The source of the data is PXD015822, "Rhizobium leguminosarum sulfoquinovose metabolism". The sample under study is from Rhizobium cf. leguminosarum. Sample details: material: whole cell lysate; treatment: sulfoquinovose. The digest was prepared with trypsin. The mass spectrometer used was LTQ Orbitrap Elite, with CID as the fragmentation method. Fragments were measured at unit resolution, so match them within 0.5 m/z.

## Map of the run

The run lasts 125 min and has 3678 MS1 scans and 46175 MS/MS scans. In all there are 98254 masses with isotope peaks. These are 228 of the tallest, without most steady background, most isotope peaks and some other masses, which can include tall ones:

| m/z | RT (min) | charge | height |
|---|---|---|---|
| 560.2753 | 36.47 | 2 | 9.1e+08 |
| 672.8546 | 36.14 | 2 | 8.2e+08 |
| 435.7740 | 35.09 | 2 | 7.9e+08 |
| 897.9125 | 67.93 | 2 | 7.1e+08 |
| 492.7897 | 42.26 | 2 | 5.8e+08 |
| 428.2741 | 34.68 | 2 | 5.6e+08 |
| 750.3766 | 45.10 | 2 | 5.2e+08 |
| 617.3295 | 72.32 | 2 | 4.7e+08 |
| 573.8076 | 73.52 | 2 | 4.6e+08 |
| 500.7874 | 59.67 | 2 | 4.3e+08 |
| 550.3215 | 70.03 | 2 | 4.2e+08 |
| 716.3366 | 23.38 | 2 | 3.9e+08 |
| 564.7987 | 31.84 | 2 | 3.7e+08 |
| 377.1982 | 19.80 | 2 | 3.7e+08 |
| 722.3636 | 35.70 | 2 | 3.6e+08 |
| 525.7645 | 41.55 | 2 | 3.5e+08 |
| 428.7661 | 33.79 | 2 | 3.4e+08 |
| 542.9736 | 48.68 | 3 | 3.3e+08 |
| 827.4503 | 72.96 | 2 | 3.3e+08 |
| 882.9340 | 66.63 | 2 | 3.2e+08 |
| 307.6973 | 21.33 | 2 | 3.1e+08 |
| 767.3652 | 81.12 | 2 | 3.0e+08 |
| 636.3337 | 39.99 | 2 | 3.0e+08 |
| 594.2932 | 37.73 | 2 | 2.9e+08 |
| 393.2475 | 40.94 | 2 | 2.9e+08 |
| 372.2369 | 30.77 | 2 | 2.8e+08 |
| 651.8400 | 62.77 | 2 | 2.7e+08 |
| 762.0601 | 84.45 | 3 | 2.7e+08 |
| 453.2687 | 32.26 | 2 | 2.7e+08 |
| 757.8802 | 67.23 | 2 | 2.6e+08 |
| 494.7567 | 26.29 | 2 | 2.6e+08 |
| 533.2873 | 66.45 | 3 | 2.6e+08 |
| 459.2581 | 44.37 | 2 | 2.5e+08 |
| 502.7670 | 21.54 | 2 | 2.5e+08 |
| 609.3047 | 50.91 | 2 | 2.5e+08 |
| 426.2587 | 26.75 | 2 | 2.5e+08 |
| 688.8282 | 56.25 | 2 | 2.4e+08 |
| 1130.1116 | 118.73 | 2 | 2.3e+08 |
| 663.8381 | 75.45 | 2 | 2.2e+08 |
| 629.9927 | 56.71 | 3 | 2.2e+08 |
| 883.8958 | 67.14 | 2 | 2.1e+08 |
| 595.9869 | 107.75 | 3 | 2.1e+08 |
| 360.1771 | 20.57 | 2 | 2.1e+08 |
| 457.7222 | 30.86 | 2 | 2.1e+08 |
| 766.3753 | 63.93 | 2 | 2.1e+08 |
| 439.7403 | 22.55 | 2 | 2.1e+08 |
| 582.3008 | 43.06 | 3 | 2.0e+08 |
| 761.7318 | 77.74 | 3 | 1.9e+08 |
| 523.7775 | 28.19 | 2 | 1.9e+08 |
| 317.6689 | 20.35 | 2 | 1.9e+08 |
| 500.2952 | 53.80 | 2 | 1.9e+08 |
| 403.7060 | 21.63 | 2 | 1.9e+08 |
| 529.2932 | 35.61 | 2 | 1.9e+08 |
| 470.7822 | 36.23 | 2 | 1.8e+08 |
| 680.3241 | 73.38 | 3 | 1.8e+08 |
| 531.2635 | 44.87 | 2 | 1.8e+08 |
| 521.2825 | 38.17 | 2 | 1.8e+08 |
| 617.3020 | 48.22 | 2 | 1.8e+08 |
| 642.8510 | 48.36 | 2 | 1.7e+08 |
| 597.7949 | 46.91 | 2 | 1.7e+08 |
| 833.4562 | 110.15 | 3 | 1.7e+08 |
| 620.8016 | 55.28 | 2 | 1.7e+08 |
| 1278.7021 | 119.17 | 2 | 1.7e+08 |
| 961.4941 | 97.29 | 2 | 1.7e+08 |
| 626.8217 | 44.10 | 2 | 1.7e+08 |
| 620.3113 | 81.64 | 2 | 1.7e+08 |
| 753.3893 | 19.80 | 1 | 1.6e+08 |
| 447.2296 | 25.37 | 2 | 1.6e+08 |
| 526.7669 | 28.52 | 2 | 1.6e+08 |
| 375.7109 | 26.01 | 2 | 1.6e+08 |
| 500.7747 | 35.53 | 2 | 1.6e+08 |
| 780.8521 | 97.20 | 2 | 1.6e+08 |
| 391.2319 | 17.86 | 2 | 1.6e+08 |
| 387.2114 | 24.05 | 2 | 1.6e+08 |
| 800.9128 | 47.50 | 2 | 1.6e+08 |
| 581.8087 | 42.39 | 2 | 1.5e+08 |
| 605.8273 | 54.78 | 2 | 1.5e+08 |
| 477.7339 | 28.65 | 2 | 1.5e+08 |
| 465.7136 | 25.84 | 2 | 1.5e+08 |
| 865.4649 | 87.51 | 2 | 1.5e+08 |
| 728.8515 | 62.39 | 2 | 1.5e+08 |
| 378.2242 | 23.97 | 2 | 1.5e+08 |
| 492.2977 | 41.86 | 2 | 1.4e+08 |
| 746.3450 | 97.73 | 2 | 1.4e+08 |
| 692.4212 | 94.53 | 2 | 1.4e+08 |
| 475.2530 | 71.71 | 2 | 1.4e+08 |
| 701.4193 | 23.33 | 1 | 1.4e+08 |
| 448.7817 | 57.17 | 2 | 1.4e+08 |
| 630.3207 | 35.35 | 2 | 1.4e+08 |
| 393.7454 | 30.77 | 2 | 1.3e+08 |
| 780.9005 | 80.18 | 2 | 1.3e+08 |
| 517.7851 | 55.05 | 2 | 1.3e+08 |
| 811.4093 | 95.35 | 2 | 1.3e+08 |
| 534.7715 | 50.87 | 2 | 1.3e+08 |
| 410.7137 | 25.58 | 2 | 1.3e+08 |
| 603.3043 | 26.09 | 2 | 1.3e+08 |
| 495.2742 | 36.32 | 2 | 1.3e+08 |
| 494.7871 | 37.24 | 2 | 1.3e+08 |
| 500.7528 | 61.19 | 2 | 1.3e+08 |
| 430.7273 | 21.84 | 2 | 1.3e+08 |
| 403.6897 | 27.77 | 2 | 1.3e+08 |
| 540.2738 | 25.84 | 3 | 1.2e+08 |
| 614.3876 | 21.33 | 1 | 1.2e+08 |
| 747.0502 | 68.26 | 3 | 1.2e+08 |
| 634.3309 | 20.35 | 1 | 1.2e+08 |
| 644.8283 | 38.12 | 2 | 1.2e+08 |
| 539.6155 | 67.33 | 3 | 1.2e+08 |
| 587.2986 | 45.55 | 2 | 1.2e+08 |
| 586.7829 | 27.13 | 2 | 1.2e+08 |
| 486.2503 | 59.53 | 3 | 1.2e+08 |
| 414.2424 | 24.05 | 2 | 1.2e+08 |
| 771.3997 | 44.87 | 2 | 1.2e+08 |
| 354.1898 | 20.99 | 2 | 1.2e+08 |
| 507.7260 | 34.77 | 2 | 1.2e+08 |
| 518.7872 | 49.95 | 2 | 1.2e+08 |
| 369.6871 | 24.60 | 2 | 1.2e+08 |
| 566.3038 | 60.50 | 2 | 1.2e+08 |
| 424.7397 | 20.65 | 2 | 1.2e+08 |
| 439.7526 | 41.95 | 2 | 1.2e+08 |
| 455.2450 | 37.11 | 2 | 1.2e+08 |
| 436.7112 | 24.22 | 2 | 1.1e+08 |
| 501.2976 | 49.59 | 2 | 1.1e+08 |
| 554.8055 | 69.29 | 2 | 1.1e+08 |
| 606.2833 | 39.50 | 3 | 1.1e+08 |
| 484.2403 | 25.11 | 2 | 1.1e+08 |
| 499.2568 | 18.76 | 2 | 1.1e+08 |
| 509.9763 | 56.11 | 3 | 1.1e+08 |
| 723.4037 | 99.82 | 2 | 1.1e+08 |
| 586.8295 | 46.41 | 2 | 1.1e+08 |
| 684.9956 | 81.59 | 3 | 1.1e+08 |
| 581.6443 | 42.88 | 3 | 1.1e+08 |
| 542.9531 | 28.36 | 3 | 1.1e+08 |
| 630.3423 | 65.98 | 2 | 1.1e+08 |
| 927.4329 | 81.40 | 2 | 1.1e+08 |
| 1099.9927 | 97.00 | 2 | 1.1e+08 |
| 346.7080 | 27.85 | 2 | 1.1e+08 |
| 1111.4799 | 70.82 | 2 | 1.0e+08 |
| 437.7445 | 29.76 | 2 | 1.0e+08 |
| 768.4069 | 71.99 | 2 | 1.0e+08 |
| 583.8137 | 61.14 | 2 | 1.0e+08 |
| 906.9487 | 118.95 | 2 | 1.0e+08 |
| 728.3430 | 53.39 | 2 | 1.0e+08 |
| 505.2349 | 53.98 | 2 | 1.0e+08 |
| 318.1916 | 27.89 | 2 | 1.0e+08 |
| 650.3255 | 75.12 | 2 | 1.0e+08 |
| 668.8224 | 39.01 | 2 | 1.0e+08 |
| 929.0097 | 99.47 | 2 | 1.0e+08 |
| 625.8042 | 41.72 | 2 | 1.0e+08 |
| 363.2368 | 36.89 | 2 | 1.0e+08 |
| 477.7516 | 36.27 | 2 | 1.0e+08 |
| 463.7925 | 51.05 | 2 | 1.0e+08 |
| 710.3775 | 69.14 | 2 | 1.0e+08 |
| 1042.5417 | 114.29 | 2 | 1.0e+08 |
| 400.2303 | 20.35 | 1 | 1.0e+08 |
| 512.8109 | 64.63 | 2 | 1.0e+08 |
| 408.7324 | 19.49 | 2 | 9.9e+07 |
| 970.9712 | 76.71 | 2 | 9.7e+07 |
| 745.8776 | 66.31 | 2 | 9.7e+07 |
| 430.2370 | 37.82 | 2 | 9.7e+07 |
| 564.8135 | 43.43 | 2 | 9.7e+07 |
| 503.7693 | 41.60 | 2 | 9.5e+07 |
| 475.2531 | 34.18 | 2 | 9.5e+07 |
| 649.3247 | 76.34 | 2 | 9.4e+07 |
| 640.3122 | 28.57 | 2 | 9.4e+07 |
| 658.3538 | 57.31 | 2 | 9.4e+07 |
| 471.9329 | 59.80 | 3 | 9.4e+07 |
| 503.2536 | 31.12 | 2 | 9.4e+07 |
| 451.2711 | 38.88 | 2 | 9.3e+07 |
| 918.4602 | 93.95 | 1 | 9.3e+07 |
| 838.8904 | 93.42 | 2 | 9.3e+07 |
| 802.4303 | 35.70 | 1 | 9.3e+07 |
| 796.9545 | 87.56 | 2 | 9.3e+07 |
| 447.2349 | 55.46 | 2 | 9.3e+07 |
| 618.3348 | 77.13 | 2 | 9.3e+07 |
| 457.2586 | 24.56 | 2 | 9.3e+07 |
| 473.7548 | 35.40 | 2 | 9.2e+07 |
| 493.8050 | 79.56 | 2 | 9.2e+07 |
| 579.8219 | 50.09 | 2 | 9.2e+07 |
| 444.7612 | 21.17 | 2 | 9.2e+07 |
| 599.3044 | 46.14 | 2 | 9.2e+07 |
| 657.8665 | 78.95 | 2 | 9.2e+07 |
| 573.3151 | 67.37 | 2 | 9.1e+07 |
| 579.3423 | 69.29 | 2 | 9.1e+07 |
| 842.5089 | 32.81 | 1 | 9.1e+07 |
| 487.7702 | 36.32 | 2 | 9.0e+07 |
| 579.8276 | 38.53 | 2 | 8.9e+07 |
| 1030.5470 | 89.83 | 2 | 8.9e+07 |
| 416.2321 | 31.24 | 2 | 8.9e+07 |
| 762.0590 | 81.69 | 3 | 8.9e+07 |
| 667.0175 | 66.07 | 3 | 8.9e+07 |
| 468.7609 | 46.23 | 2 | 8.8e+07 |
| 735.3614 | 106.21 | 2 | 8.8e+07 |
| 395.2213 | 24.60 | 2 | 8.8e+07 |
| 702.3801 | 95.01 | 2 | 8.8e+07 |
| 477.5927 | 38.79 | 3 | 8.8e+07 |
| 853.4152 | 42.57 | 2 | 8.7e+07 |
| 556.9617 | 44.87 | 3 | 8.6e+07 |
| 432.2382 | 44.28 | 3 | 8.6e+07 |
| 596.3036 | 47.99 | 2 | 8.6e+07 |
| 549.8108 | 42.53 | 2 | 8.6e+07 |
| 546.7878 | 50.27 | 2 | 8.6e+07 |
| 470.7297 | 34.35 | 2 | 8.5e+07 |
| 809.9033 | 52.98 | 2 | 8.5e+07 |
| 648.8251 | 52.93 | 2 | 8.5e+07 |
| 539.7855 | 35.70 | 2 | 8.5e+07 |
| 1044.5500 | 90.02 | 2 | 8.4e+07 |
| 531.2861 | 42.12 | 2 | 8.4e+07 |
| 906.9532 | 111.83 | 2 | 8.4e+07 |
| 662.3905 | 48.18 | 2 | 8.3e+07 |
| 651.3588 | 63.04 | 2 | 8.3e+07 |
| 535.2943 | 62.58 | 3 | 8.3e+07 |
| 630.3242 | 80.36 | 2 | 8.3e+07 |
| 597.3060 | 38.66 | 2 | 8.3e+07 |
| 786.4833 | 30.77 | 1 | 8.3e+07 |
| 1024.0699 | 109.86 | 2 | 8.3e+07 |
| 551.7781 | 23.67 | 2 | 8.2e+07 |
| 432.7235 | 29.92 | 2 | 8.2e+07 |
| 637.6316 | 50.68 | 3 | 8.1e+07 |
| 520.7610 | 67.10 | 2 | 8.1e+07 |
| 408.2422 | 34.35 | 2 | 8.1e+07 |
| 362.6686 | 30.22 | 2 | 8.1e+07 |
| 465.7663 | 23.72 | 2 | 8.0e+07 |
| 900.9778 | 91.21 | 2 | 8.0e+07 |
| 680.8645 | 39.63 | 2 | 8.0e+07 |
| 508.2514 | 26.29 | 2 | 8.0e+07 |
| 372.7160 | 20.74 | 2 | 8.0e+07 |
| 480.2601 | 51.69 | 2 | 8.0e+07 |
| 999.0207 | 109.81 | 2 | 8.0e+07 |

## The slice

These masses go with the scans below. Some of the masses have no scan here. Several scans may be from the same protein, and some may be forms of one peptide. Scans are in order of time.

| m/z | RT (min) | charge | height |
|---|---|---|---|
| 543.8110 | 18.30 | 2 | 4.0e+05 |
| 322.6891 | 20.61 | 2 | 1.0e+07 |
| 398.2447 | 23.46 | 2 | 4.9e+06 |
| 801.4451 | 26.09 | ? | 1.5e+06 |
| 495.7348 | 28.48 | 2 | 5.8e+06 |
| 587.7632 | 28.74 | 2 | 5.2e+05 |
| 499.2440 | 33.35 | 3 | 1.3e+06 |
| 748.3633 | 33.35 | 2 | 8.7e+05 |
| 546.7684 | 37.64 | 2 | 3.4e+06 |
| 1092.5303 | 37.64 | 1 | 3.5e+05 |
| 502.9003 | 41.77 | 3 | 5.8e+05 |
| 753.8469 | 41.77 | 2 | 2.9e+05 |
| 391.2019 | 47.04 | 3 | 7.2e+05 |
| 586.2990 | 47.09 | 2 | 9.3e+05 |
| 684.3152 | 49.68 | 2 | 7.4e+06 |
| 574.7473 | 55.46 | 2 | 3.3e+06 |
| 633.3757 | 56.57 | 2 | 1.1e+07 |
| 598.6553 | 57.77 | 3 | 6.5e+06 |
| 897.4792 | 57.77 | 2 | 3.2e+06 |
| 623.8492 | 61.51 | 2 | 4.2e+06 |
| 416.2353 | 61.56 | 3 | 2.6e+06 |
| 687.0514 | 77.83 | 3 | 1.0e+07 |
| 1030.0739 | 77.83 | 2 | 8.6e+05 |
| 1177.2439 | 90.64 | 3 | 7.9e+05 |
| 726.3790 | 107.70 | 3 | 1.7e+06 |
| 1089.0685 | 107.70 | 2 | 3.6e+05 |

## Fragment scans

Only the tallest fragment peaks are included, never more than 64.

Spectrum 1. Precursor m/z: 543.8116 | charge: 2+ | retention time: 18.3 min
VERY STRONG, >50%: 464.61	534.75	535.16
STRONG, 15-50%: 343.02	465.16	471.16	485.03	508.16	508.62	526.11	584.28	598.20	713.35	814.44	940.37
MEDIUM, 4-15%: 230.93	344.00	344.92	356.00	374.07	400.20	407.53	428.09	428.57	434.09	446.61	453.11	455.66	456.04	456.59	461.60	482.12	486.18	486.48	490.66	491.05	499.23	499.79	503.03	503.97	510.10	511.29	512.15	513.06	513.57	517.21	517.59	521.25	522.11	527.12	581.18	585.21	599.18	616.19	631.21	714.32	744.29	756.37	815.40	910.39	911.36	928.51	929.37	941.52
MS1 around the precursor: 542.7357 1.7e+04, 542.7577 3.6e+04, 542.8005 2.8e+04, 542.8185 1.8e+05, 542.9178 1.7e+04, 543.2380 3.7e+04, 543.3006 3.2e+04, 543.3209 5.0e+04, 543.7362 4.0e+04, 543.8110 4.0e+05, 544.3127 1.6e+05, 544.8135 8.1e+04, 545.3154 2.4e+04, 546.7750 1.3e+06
Shortlist:
* ASNTELKPVK (0.99)
Peak identities:
* 343.02 = y3+
* 356.00 = b4-H2O+
* 374.07 = b4+
* 464.61 = y8++
* 471.16 = y4+
* 485.03 = b5-H2O+
* 503.03 = b5+
* 508.16 = y9++
* 534.75 = prec-H2O++
* 584.28 = y5+
* 585.21 = y5+ iso1
* 598.20 = b6-H2O+
* 616.19 = b6+
* 713.35 = y6+
* 714.32 = y6+ iso1
* 744.29 = b7+
* 814.44 = y7+
* 815.40 = y7+ iso1
* 910.39 = y8-H2O+
* 928.51 = y8+
* 940.37 = b9+
* 941.52 = b9+ iso1

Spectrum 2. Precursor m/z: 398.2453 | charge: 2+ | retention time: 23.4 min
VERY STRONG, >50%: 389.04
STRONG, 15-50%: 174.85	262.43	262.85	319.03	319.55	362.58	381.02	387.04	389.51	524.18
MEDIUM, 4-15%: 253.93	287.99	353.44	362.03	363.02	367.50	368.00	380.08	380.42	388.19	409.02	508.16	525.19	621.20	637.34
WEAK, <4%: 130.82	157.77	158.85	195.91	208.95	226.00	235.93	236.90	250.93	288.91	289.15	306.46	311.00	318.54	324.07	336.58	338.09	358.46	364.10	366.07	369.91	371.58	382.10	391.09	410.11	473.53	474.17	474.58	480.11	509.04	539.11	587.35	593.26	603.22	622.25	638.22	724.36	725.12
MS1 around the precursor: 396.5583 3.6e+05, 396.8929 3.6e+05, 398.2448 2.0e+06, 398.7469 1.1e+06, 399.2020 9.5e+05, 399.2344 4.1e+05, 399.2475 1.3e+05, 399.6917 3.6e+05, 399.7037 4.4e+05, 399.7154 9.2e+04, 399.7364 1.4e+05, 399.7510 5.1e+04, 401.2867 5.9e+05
Shortlist:
* ASLHVIR (0.99)
Peak identities:
* 158.85 = b2+
* 174.85 = y1+
* 253.93 = b3-H2O+
* 262.43 = y4++
* 287.99 = y2+
* 319.03 = y5++
* 362.58 = y6++
* 381.02 = a4+
* 387.04 = y3+
* 388.19 = y3+ iso1
* 389.04 = prec-H2O++
* 409.02 = b4+
* 410.11 = b4+ iso1
* 480.11 = a5+
* 508.16 = b5+
* 509.04 = b5+ iso1
* 524.18 = y4+
* 525.19 = y4+ iso1
* 603.22 = b6-H2O+
* 621.20 = b6+
* 622.25 = b6+ iso1
* 637.34 = y5+
* 638.22 = y5+ iso1
* 724.36 = y6+

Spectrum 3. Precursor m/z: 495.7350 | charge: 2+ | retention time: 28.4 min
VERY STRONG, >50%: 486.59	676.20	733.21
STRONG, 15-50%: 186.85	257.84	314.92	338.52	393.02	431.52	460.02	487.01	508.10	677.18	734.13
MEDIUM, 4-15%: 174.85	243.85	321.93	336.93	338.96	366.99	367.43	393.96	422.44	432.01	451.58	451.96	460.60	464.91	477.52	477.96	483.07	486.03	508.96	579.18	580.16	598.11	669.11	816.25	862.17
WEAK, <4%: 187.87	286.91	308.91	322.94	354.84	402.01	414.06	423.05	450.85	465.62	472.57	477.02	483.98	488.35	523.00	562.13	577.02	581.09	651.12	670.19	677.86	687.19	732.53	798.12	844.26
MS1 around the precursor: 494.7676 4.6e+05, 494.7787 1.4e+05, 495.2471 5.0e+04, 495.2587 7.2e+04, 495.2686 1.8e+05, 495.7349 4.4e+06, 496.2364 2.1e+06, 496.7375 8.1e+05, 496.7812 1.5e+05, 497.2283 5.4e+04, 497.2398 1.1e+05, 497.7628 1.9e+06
Shortlist:
* AGEGPADAFR (0.99)
Peak identities:
* 174.85 = y1+
* 257.84 = b3+
* 286.91 = a4+
* 314.92 = b4+
* 321.93 = y2+
* 338.52 = y6++
* 366.99 = y7++
* 393.02 = y3+
* 431.52 = y8++
* 460.02 = y9++
* 483.07 = b6+
* 486.59 = prec-H2O++
* 508.10 = y4+
* 508.96 = y4+ iso1
* 562.13 = y5-NH3+
* 579.18 = y5+
* 598.11 = b7+
* 651.12 = b8-H2O+
* 669.11 = b8+
* 676.20 = y6+
* 677.18 = y6+ iso1
* 733.21 = y7+
* 734.13 = y7+ iso1
* 798.12 = b9-H2O+
* 816.25 = b9+
* 844.26 = y8-H2O+
* 862.17 = y8+

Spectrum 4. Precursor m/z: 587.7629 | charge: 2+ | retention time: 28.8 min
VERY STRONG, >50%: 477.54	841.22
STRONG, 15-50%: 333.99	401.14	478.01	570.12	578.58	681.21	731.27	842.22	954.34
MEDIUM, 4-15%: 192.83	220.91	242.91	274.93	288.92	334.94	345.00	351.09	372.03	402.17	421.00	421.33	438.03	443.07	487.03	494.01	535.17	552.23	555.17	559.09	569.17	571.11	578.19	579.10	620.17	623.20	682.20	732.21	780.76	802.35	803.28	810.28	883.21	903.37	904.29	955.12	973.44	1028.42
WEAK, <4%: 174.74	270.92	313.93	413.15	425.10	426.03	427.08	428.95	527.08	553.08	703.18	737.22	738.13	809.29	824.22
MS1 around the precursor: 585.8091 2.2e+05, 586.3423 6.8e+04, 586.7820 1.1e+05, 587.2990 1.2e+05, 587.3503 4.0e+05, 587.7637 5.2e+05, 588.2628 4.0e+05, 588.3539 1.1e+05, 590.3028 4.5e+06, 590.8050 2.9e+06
Shortlist:
* GYIC(+57.02)ENYGAK (0.99)
Peak identities:
* 192.83 = a2+
* 220.91 = b2+
* 274.93 = y3+
* 333.99 = b3+
* 438.03 = y4+
* 477.54 = y8++
* 494.01 = b4+
* 535.17 = y5-NH3+
* 552.23 = y5+
* 553.08 = y5+ iso1
* 559.09 = y9++
* 578.58 = prec-H2O++
* 623.20 = b5+
* 681.21 = y6+
* 682.20 = y6+ iso1
* 737.22 = b6+
* 824.22 = y7-NH3+
* 841.22 = y7+
* 842.22 = y7+ iso1
* 883.21 = b7-NH3+
* 954.34 = y8+
* 1028.42 = b9+

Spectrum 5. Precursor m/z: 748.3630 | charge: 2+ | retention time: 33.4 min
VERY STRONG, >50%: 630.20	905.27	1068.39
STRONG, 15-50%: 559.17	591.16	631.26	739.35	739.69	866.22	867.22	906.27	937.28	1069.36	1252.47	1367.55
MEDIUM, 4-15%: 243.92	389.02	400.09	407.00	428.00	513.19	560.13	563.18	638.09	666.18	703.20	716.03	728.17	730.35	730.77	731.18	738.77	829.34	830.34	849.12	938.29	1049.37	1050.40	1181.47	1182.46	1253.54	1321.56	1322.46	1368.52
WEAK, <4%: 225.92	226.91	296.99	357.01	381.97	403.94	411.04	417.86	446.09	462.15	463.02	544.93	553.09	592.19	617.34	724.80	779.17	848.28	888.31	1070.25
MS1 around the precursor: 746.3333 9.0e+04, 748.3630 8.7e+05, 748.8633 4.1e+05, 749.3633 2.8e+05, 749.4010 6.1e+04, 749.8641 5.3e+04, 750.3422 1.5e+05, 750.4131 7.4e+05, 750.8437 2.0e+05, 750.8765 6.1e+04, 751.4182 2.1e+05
Shortlist:
* KDALYC(+57.02)DAPSSLR (0.99)
Peak identities:
* 225.92 = b2-H2O+
* 243.92 = b2+
* 296.99 = b3-H2O+
* 357.01 = y3-H2O+
* 400.09 = a4+
* 411.04 = b4-NH3+
* 428.00 = b4+
* 462.15 = y4+
* 559.17 = y5+
* 560.13 = y5+ iso1
* 563.18 = a5+
* 591.16 = b5+
* 592.19 = b5+ iso1
* 630.20 = y6+
* 631.26 = y6+ iso1
* 728.17 = y7-NH3+
* 739.35 = prec-H2O++
* 848.28 = b7-H2O+
* 849.12 = b7-NH3+
* 866.22 = b7+
* 867.22 = b7+ iso1
* 888.31 = y8-NH3+
* 905.27 = y8+
* 906.27 = y8+ iso1
* 937.28 = b8+
* 938.29 = b8+ iso1
* 1068.39 = y9+
* 1069.36 = y9+ iso1
* 1181.47 = y10+
* 1182.46 = y10+ iso1
* 1252.47 = y11+
* 1253.54 = y11+ iso1
* 1321.56 = b12+
* 1322.46 = b12+ iso1
* 1367.55 = y12+
* 1368.52 = y12+ iso1

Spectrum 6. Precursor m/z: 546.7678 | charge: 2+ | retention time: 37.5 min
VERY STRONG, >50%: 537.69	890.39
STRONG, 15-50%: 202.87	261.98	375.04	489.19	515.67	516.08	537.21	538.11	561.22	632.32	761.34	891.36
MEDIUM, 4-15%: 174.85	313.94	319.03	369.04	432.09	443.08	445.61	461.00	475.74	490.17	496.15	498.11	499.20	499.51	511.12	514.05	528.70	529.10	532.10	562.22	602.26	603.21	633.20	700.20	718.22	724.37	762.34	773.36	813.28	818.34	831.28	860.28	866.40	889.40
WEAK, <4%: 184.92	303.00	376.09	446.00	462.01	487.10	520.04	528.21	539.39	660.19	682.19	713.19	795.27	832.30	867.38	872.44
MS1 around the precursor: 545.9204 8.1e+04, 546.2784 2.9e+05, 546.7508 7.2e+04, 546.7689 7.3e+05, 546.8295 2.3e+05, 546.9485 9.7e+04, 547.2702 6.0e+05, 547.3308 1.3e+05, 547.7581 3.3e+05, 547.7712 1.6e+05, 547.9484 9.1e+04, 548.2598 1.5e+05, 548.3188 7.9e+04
Shortlist:
* TTEEAWLSR (0.99)
Peak identities:
* 174.85 = y1+ or a2+
* 184.92 = b2-H2O+
* 202.87 = b2+
* 261.98 = y2+
* 313.94 = b3-H2O+
* 375.04 = y3+
* 376.09 = y3+ iso1
* 443.08 = b4-H2O+
* 445.61 = y7++
* 461.00 = b4+
* 496.15 = y8++
* 514.05 = b5-H2O+
* 532.10 = b5+
* 537.69 = prec-H2O++
* 561.22 = y4+
* 562.22 = y4+ iso1
* 632.32 = y5+
* 633.20 = y5+ iso1
* 700.20 = b6-H2O+
* 718.22 = b6+
* 761.34 = y6+
* 762.34 = y6+ iso1
* 813.28 = b7-H2O+
* 831.28 = b7+
* 832.30 = b7+ iso1
* 872.44 = y7-H2O+
* 890.39 = y7+
* 891.36 = y7+ iso1

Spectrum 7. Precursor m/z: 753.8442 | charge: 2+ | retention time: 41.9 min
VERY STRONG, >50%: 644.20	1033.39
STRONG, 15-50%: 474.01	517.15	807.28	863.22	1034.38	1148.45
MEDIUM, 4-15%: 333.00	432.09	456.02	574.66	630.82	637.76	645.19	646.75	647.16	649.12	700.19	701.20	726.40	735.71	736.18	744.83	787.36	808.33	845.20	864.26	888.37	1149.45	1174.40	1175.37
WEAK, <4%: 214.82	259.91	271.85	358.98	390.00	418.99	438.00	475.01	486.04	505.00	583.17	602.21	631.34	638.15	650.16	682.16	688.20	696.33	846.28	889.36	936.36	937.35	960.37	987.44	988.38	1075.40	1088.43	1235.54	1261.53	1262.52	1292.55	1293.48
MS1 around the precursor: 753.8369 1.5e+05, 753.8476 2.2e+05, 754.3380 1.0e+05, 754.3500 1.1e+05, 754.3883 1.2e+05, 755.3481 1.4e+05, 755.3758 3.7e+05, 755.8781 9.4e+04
Shortlist:
* DVGSDPEYPDVSAR (0.90)
Peak identities:
* 333.00 = y3+
* 358.98 = b4+
* 432.09 = y4+
* 456.02 = b5-H2O+
* 474.01 = b5+
* 475.01 = b5+ iso1
* 517.15 = y9++
* 574.66 = y10++
* 644.20 = y6+
* 645.19 = y6+ iso1
* 646.75 = y12++
* 682.16 = b7-H2O+
* 696.33 = y13++
* 700.19 = b7+
* 744.83 = prec-H2O++
* 807.28 = y7+
* 808.33 = y7+ iso1
* 845.20 = b8-H2O+
* 846.28 = b8-H2O+ iso1
* 863.22 = b8+
* 864.26 = b8+ iso1
* 936.36 = y8+
* 937.35 = y8+ iso1
* 960.37 = b9+
* 1033.39 = y9+
* 1034.38 = y9+ iso1
* 1075.40 = b10+
* 1148.45 = y10+
* 1149.45 = y10+ iso1
* 1174.40 = b11+
* 1175.37 = b11+ iso1
* 1261.53 = b12+
* 1262.52 = b12+ iso1
* 1292.55 = y12+
* 1293.48 = y12+ iso1

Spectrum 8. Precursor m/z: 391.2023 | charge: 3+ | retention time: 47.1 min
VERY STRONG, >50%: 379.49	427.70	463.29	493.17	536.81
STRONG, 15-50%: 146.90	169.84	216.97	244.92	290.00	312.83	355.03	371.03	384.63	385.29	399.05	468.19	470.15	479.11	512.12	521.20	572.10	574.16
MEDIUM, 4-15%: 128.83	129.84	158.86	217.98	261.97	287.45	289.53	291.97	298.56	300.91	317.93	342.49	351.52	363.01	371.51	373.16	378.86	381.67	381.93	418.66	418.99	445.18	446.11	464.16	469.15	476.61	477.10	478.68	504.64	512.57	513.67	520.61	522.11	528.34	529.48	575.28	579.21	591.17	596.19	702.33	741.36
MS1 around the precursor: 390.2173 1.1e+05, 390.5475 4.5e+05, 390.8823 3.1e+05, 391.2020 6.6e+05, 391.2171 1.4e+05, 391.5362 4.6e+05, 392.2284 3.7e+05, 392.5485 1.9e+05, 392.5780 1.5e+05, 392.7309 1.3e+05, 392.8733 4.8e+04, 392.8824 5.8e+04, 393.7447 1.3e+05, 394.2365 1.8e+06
Shortlist:
* WMLGTLAHDK (0.99)
Peak identities:
* 146.90 = y1+
* 261.97 = y2+
* 290.00 = a2+
* 291.97 = y5++
* 317.93 = b2+
* 342.49 = y6++ or b6-H2O++
* 351.52 = b6++
* 371.03 = y7++
* 381.93 = y3-NH3+
* 385.29 = prec-H2O+++
* 399.05 = y3+
* 427.70 = y8++
* 470.15 = y4+
* 493.17 = y9++
* 702.33 = b6+
* 741.36 = y7+

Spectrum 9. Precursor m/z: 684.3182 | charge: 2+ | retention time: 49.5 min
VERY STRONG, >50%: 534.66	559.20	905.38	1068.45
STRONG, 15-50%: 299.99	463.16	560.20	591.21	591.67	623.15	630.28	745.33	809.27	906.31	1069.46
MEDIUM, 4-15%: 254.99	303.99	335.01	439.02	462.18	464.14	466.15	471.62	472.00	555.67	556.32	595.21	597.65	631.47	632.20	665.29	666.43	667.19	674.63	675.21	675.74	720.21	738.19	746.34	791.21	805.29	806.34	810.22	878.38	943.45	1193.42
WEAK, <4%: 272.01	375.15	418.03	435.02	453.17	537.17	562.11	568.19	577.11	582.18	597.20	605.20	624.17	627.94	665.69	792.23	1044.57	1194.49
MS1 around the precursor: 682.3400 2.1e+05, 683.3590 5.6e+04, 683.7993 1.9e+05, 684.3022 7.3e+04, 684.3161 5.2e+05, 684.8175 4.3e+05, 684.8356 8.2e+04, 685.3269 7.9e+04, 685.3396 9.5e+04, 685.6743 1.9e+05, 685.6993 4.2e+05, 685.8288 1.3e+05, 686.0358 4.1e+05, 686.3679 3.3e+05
Against scan 5, this peptide measures about 128.09 Da lighter. Recurring here: that scan's y4+, y5+, y6+, y8+ and y9+. Shifted by that mass: that scan's b4+ to 299.99 (b3+ here), b5+ to 463.16 (b4+ here), b7+ to 738.19 (b6+ here), b8+ to 809.27 (b7+ here), b12+ to 1193.42 (b11+ here).
Shortlist:
* DALYC(+57.02)DAPSSLR (0.99)
Peak identities:
* 272.01 = a3+
* 299.99 = b3+
* 375.15 = y3+
* 453.17 = y8++
* 462.18 = y4+
* 463.16 = b4+
* 464.14 = b4+ iso1
* 534.66 = y9++
* 559.20 = y5+
* 560.20 = y5+ iso1
* 591.21 = y10++
* 595.21 = a5+
* 605.20 = b5-H2O+
* 623.15 = b5+
* 624.17 = b5+ iso1
* 630.28 = y6+
* 631.47 = y6+ iso1
* 675.21 = prec-H2O++
* 720.21 = b6-H2O+
* 738.19 = b6+
* 745.33 = y7+
* 746.34 = y7+ iso1
* 791.21 = b7-H2O+
* 792.23 = b7-H2O+ iso1
* 809.27 = b7+
* 810.22 = b7+ iso1
* 905.38 = y8+
* 906.31 = b8+
* 1068.45 = y9+
* 1069.46 = y9+ iso1
* 1193.42 = b11+
* 1194.49 = b11+ iso1

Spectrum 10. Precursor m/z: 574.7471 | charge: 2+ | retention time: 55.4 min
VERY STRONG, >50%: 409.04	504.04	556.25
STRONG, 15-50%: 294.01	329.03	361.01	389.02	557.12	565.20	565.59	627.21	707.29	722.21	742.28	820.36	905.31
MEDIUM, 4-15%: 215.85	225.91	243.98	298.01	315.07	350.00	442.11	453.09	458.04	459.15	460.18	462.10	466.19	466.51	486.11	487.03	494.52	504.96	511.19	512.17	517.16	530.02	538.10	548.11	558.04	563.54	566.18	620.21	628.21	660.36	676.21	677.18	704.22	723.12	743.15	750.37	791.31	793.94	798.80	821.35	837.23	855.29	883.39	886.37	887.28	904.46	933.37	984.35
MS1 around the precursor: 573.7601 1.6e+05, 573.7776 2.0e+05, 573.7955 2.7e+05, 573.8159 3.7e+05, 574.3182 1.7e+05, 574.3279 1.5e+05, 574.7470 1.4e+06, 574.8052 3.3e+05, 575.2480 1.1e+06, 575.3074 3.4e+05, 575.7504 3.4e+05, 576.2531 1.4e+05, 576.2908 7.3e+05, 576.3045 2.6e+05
Shortlist:
* ENYDAFDFK (0.98)
Peak identities:
* 225.91 = b2-H2O+
* 243.98 = b2+
* 294.01 = y2+
* 389.02 = b3-H2O+
* 409.04 = y3+
* 453.09 = y7++
* 504.04 = b4-H2O+
* 504.96 = b4-H2O+ iso1
* 538.10 = y4-H2O+
* 556.25 = y4+
* 557.12 = y4+ iso1
* 565.59 = prec-H2O++
* 627.21 = y5+
* 628.21 = y5+ iso1
* 722.21 = b6-H2O+
* 742.28 = y6+
* 743.15 = y6+ iso1
* 837.23 = b7-H2O+
* 855.29 = b7+
* 887.28 = y7-H2O+
* 905.31 = y7+
* 984.35 = b8-H2O+

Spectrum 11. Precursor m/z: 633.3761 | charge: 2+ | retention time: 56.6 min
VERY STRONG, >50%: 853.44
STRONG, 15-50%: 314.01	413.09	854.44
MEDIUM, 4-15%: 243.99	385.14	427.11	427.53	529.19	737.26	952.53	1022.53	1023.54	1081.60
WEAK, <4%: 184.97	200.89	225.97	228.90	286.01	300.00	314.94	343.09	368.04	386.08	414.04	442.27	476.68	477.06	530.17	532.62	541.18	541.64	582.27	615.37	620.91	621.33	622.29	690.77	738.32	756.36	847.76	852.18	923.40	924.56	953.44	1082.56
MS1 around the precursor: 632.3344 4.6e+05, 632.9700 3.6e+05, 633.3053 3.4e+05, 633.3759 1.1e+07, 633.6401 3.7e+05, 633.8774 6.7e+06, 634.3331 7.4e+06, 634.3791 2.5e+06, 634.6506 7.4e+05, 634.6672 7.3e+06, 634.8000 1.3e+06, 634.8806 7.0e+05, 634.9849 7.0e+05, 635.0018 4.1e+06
Shortlist:
* LAEVPQVSVVPK (0.99)
Peak identities:
* 184.97 = b2+
* 243.99 = y2+
* 314.01 = b3+
* 343.09 = y3+
* 385.14 = a4+
* 413.09 = b4+
* 414.04 = b4+ iso1
* 427.11 = y8++
* 476.68 = y9++
* 529.19 = y5+
* 530.17 = y5+ iso1
* 541.18 = y10++
* 737.26 = b7+
* 853.44 = y8+
* 854.44 = y8+ iso1
* 923.40 = b9+
* 924.56 = b9+ iso1
* 952.53 = y9+
* 953.44 = y9+ iso1
* 1022.53 = b10+
* 1023.54 = b10+ iso1
* 1081.60 = y10+
* 1082.56 = y10+ iso1

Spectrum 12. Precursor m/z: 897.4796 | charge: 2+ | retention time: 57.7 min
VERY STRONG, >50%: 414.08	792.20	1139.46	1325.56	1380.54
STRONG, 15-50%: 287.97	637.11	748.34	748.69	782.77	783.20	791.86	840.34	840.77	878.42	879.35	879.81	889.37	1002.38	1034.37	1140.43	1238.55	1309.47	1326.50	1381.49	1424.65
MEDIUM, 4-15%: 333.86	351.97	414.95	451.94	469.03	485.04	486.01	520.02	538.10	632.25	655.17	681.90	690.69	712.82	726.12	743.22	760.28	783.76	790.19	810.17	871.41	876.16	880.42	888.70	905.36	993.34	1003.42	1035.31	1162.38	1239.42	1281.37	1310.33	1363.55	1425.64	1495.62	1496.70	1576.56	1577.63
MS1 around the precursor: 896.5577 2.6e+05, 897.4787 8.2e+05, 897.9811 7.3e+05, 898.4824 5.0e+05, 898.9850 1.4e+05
Shortlist:
* NPSAVSVHLEQFAPVAK (0.99)
Peak identities:
* 351.97 = b4-H2O+
* 414.08 = y4+
* 414.95 = y4+ iso1
* 451.94 = b5-NH3+
* 469.03 = b5+
* 485.04 = y5+
* 538.10 = b6-H2O+
* 632.25 = y6+
* 637.11 = b7-H2O+
* 655.17 = b7+
* 690.69 = b13++
* 712.82 = y13++
* 743.22 = y7-NH3+
* 748.34 = y14++
* 760.28 = y7+
* 791.86 = y15++
* 792.20 = b8+
* 840.77 = y16++
* 871.41 = y8-H2O+
* 889.37 = y8+
* 905.36 = b9+
* 1002.38 = y9+
* 1003.42 = y9+ iso1
* 1034.37 = b10+
* 1035.31 = b10+ iso1
* 1139.46 = y10+
* 1140.43 = y10+ iso1
* 1162.38 = b11+
* 1238.55 = y11+
* 1239.42 = y11+ iso1
* 1309.47 = b12+
* 1310.33 = b12+ iso1
* 1325.56 = y12+
* 1326.50 = y12+ iso1
* 1363.55 = b13-NH3+
* 1380.54 = b13+
* 1381.49 = b13+ iso1
* 1424.65 = y13+
* 1425.64 = y13+ iso1
* 1495.62 = y14+
* 1496.70 = y14+ iso1
* 1576.56 = b15+
* 1577.63 = b15+ iso1

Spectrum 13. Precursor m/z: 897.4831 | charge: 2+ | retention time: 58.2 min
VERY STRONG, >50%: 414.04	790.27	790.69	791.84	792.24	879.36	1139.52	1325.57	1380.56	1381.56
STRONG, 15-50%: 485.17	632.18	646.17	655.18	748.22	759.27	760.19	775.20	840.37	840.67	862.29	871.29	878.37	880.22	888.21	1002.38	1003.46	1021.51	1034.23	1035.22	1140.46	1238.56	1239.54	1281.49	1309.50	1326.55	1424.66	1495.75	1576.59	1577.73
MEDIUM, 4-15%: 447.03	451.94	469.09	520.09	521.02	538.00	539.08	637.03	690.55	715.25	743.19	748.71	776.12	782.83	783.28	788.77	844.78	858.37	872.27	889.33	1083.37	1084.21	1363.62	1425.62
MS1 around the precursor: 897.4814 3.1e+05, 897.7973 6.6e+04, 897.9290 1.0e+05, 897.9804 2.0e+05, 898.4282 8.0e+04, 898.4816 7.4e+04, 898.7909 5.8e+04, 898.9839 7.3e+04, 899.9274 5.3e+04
The same precursor as scan 12. Shared peaks include that scan's y9+, y10+, y11+, y12+, y13+, y14+, y14++ and y16++.
Shortlist:
* NPSAVSVHLEQFAPVAK (0.99)
Peak identities:
* 414.04 = y4+
* 469.09 = b5+
* 485.17 = y5+
* 539.08 = b6-NH3+
* 632.18 = y6+
* 655.18 = b7+
* 748.22 = y14++
* 760.19 = y7+
* 775.20 = b8-NH3+
* 776.12 = b8-NH3+ iso1
* 788.77 = b15++
* 792.24 = b8+
* 840.37 = y16++
* 871.29 = y8-H2O+
* 889.33 = y8+
* 1002.38 = y9+
* 1003.46 = y9+ iso1
* 1139.52 = y10+
* 1140.46 = y10+ iso1
* 1238.56 = y11+
* 1239.54 = y11+ iso1
* 1281.49 = a12+
* 1309.50 = b12+
* 1325.57 = y12+
* 1326.55 = y12+ iso1
* 1363.62 = b13-NH3+
* 1380.56 = b13+
* 1381.56 = b13+ iso1
* 1424.66 = y13+
* 1425.62 = y13+ iso1
* 1495.75 = y14+
* 1576.59 = b15+
* 1577.73 = b15+ iso1

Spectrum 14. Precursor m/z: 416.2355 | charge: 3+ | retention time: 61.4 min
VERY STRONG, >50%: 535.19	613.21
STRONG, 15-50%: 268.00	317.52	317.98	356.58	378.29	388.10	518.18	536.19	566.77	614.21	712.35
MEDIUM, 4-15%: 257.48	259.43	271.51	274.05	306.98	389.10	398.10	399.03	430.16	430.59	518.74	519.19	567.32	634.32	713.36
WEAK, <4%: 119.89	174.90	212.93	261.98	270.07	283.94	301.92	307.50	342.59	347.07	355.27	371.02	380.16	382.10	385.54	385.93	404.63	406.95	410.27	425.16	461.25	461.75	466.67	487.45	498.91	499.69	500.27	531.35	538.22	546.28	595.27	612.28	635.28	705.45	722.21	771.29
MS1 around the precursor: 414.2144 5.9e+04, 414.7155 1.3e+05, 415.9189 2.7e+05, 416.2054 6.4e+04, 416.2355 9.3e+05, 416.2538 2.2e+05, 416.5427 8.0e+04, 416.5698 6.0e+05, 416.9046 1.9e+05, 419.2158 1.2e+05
Shortlist:
* LDLVTAVM(+15.99)RGR (0.95)
Peak identities:
* 268.00 = y4++
* 271.51 = b5++
* 306.98 = b6++
* 317.52 = y5++
* 356.58 = b7++
* 388.10 = y3+
* 389.10 = y3+ iso1
* 430.16 = b8++
* 518.18 = y4-NH3+
* 535.19 = y4+
* 536.19 = y4+ iso1
* 567.32 = y10++
* 595.27 = b6-H2O+
* 613.21 = b6+
* 614.21 = b6+ iso1
* 634.32 = y5+
* 635.28 = y5+ iso1
* 705.45 = y6+
* 712.35 = b7+
* 713.36 = b7+ iso1

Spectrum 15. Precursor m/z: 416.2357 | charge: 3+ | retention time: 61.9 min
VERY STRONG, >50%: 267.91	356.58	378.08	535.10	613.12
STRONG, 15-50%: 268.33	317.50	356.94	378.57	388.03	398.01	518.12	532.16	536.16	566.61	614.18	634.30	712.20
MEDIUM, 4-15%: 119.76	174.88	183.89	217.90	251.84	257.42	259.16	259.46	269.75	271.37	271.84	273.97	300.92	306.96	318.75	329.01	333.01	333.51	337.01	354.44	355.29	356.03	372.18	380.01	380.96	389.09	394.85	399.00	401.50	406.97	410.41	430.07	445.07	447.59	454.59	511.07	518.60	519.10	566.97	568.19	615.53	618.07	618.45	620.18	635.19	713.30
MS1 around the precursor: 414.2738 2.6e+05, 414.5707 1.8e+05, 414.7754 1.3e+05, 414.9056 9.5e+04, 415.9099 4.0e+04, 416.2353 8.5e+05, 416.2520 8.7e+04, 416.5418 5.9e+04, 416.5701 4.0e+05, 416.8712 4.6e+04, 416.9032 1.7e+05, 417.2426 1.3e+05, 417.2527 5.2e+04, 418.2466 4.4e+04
The same precursor as scan 14 and at about the same time. The peaks in common include that scan's b7+, b7++, b8++, y3+, y4+, y4++, y5+ and y5++.
Shortlist:
* LDLVTAVM(+15.99)RGR (0.60)
Peak identities:
* 174.88 = y1+
* 267.91 = y4++
* 306.96 = b6++
* 317.50 = y5++
* 356.58 = b7++
* 388.03 = y3+
* 389.09 = y3+ iso1
* 410.41 = prec-H2O+++
* 430.07 = b8++
* 518.12 = y4-NH3+
* 535.10 = y4+
* 536.16 = y4+ iso1
* 613.12 = b6+
* 614.18 = b6+ iso1
* 634.30 = y5+
* 635.19 = y5+ iso1
* 712.20 = b7+
* 713.30 = b7+ iso1

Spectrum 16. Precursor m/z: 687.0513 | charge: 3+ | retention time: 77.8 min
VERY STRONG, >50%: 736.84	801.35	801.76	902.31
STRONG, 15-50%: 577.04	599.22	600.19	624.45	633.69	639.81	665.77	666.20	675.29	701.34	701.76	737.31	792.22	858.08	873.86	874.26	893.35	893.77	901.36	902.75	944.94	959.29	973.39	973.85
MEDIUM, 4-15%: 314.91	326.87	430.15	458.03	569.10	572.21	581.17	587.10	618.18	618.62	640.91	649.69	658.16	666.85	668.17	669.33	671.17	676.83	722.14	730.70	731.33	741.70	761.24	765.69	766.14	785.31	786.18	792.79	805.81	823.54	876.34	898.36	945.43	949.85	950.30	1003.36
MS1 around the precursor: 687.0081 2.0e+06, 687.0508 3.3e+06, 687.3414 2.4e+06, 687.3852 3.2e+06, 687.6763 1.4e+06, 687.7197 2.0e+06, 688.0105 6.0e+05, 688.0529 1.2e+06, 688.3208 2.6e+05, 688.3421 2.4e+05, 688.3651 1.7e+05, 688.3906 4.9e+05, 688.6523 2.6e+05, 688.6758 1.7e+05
Shortlist:
* IGSSLEAAPVVHIADPELLK (0.99)
Peak identities:
* 599.22 = y5+
* 600.19 = y5+ iso1
* 658.16 = b7+
* 665.77 = y12++
* 701.76 = y13++
* 731.33 = b15++
* 736.84 = y14++
* 785.31 = y7+
* 786.18 = y7+ iso1
* 801.35 = y15++
* 858.08 = y16++
* 898.36 = y8+
* 901.36 = y17++
* 944.94 = y18++
* 973.85 = y19++

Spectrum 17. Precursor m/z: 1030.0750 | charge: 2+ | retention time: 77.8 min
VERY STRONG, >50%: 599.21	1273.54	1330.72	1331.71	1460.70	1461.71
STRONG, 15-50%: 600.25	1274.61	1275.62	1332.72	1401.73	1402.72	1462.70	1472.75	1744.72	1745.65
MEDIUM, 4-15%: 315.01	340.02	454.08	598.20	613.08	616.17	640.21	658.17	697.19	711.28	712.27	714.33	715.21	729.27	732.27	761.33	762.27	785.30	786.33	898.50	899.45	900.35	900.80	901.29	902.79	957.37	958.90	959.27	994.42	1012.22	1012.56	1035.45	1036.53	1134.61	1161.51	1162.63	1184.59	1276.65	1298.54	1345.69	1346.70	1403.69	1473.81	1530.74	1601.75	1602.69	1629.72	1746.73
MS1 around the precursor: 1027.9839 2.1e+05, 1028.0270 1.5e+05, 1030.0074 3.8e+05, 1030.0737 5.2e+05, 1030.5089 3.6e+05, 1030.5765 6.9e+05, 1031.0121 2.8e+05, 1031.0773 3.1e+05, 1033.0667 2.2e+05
The same neutral mass as scan 16, in a different charge state and at about the same time. The peaks in common include scan 16's b7+, y5+, y7+ and y8+.
Shortlist:
* IGSSLEAAPVVHIADPELLK (0.99)
Peak identities:
* 599.21 = y5+
* 600.25 = y5+ iso1
* 640.21 = b7-H2O+
* 658.17 = b7+
* 711.28 = b8-H2O+
* 714.33 = y6+
* 729.27 = b8+
* 785.30 = y7+
* 786.33 = y7+ iso1
* 898.50 = y8+
* 1035.45 = y9+
* 1036.53 = y9+ iso1
* 1134.61 = y10+
* 1161.51 = b12+
* 1162.63 = b12+ iso1
* 1330.72 = y12+
* 1331.71 = y12+ iso1
* 1345.69 = b14+
* 1346.70 = b14+ iso1
* 1401.73 = y13+
* 1402.72 = y13+ iso1
* 1460.70 = b15+
* 1461.71 = b15+ iso1
* 1472.75 = y14+
* 1473.81 = y14+ iso1
* 1601.75 = y15+
* 1602.69 = y15+ iso1

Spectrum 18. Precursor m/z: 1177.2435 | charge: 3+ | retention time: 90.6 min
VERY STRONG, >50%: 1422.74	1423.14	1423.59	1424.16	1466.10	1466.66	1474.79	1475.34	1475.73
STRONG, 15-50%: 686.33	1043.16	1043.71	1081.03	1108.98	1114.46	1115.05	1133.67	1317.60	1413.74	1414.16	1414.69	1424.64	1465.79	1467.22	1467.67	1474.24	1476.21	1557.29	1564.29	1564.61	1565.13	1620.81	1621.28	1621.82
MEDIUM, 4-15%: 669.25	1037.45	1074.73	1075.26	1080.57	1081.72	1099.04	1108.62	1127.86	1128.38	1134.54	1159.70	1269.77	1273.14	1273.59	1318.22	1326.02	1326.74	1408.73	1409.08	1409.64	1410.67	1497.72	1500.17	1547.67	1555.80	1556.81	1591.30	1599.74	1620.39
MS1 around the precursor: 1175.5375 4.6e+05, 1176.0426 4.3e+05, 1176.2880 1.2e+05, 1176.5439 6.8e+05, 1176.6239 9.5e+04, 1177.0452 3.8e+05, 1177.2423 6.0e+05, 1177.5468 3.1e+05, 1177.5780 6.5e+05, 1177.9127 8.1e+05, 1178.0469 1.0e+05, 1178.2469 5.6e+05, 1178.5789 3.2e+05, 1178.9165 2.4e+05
Shortlist: no confident match

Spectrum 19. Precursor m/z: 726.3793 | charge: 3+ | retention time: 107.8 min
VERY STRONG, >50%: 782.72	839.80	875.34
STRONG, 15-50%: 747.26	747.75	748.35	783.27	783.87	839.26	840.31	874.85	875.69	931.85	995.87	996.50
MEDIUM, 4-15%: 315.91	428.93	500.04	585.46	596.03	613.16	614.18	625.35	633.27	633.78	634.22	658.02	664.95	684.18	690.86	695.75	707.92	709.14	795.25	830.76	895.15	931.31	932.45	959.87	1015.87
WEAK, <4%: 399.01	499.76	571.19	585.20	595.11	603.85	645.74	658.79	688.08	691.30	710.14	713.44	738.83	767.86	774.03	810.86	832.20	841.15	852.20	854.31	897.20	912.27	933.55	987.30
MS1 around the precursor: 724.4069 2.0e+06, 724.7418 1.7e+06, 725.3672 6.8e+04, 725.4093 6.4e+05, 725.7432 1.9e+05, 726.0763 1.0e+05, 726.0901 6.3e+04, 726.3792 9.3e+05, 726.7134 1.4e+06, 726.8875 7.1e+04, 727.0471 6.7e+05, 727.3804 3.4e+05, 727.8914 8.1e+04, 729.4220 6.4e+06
Shortlist:
* GEEIALADLPELEQLMLHR (0.99)
Peak identities:
* 315.91 = b3+
* 428.93 = b4+
* 500.04 = b5+
* 613.16 = b6+
* 633.27 = y10++
* 684.18 = b7+
* 747.75 = y12++
* 782.72 = y13++
* 830.76 = y14-H2O++ or y14-NH3++
* 839.80 = y14++
* 875.34 = y15++
* 912.27 = b9+
* 931.85 = y16++
* 996.50 = y17++

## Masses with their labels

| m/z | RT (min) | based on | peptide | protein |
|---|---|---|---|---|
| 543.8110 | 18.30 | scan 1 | ASNTELKPVK | hmgA |
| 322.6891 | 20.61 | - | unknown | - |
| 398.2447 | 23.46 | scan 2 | ASLHVIR | ileS |
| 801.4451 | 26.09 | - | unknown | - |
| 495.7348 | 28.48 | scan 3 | AGEGPADAFR | ileS |
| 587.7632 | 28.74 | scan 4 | GYIC(+57.02)ENYGAK | hmgA |
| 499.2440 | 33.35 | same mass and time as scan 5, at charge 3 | KDALYC(+57.02)DAPSSLR | ileS |
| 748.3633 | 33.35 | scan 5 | KDALYC(+57.02)DAPSSLR | ileS |
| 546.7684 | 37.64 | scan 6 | TTEEAWLSR | ileS |
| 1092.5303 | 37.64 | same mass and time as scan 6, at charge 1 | TTEEAWLSR | ileS |
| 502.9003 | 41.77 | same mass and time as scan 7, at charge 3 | DVGSDPEYPDVSAR | ileS |
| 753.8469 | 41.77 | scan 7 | DVGSDPEYPDVSAR | ileS |
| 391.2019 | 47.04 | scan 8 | WMLGTLAHDK | ileS |
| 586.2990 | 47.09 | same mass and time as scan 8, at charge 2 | WMLGTLAHDK | ileS |
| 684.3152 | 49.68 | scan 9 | DALYC(+57.02)DAPSSLR | ileS |
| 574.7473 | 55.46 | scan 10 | ENYDAFDFK | ileS |
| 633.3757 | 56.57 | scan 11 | LAEVPQVSVVPK | ileS |
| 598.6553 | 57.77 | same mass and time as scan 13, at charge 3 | NPSAVSVHLEQFAPVAK | ileS |
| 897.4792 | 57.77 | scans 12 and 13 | NPSAVSVHLEQFAPVAK | ileS |
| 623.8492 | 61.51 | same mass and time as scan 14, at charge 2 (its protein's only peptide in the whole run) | LDLVTAVM(+15.99)RGR | Exopolysaccharide biosynthesis protein (A0A7M3DKR6) (rests on one peptide) |
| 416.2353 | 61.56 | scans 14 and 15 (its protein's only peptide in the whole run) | LDLVTAVM(+15.99)RGR | Exopolysaccharide biosynthesis protein (A0A7M3DKR6) (rests on one peptide) |
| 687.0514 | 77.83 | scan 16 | IGSSLEAAPVVHIADPELLK | ileS |
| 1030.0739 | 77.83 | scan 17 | IGSSLEAAPVVHIADPELLK | ileS |
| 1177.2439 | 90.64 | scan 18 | unknown | - |
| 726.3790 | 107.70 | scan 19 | GEEIALADLPELEQLMLHR | ileS |
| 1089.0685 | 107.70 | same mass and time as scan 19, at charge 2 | GEEIALADLPELEQLMLHR | ileS |

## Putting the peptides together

- Scans 1 and 4: 2 peptides of Homogentisate 1,2-dioxygenase (hmgA, A0A179BA78, Rhizobium leguminosarum). These scans cover residues 214-223 and 395-404 of its 453 residues.
- Scans 2, 3, 5, 6, 7, 8, 9, 10, 11, 12, 13, 16, 17 and 19: 12 peptides of Isoleucine--tRNA ligase (ileS, A0A7Y2RAQ8, Rhizobium laguerreae). These scans cover residues 696-724, 734-742, 765-777, 780-786, 803-828, 862-881, 901-922 and 938-951 of its 963 residues.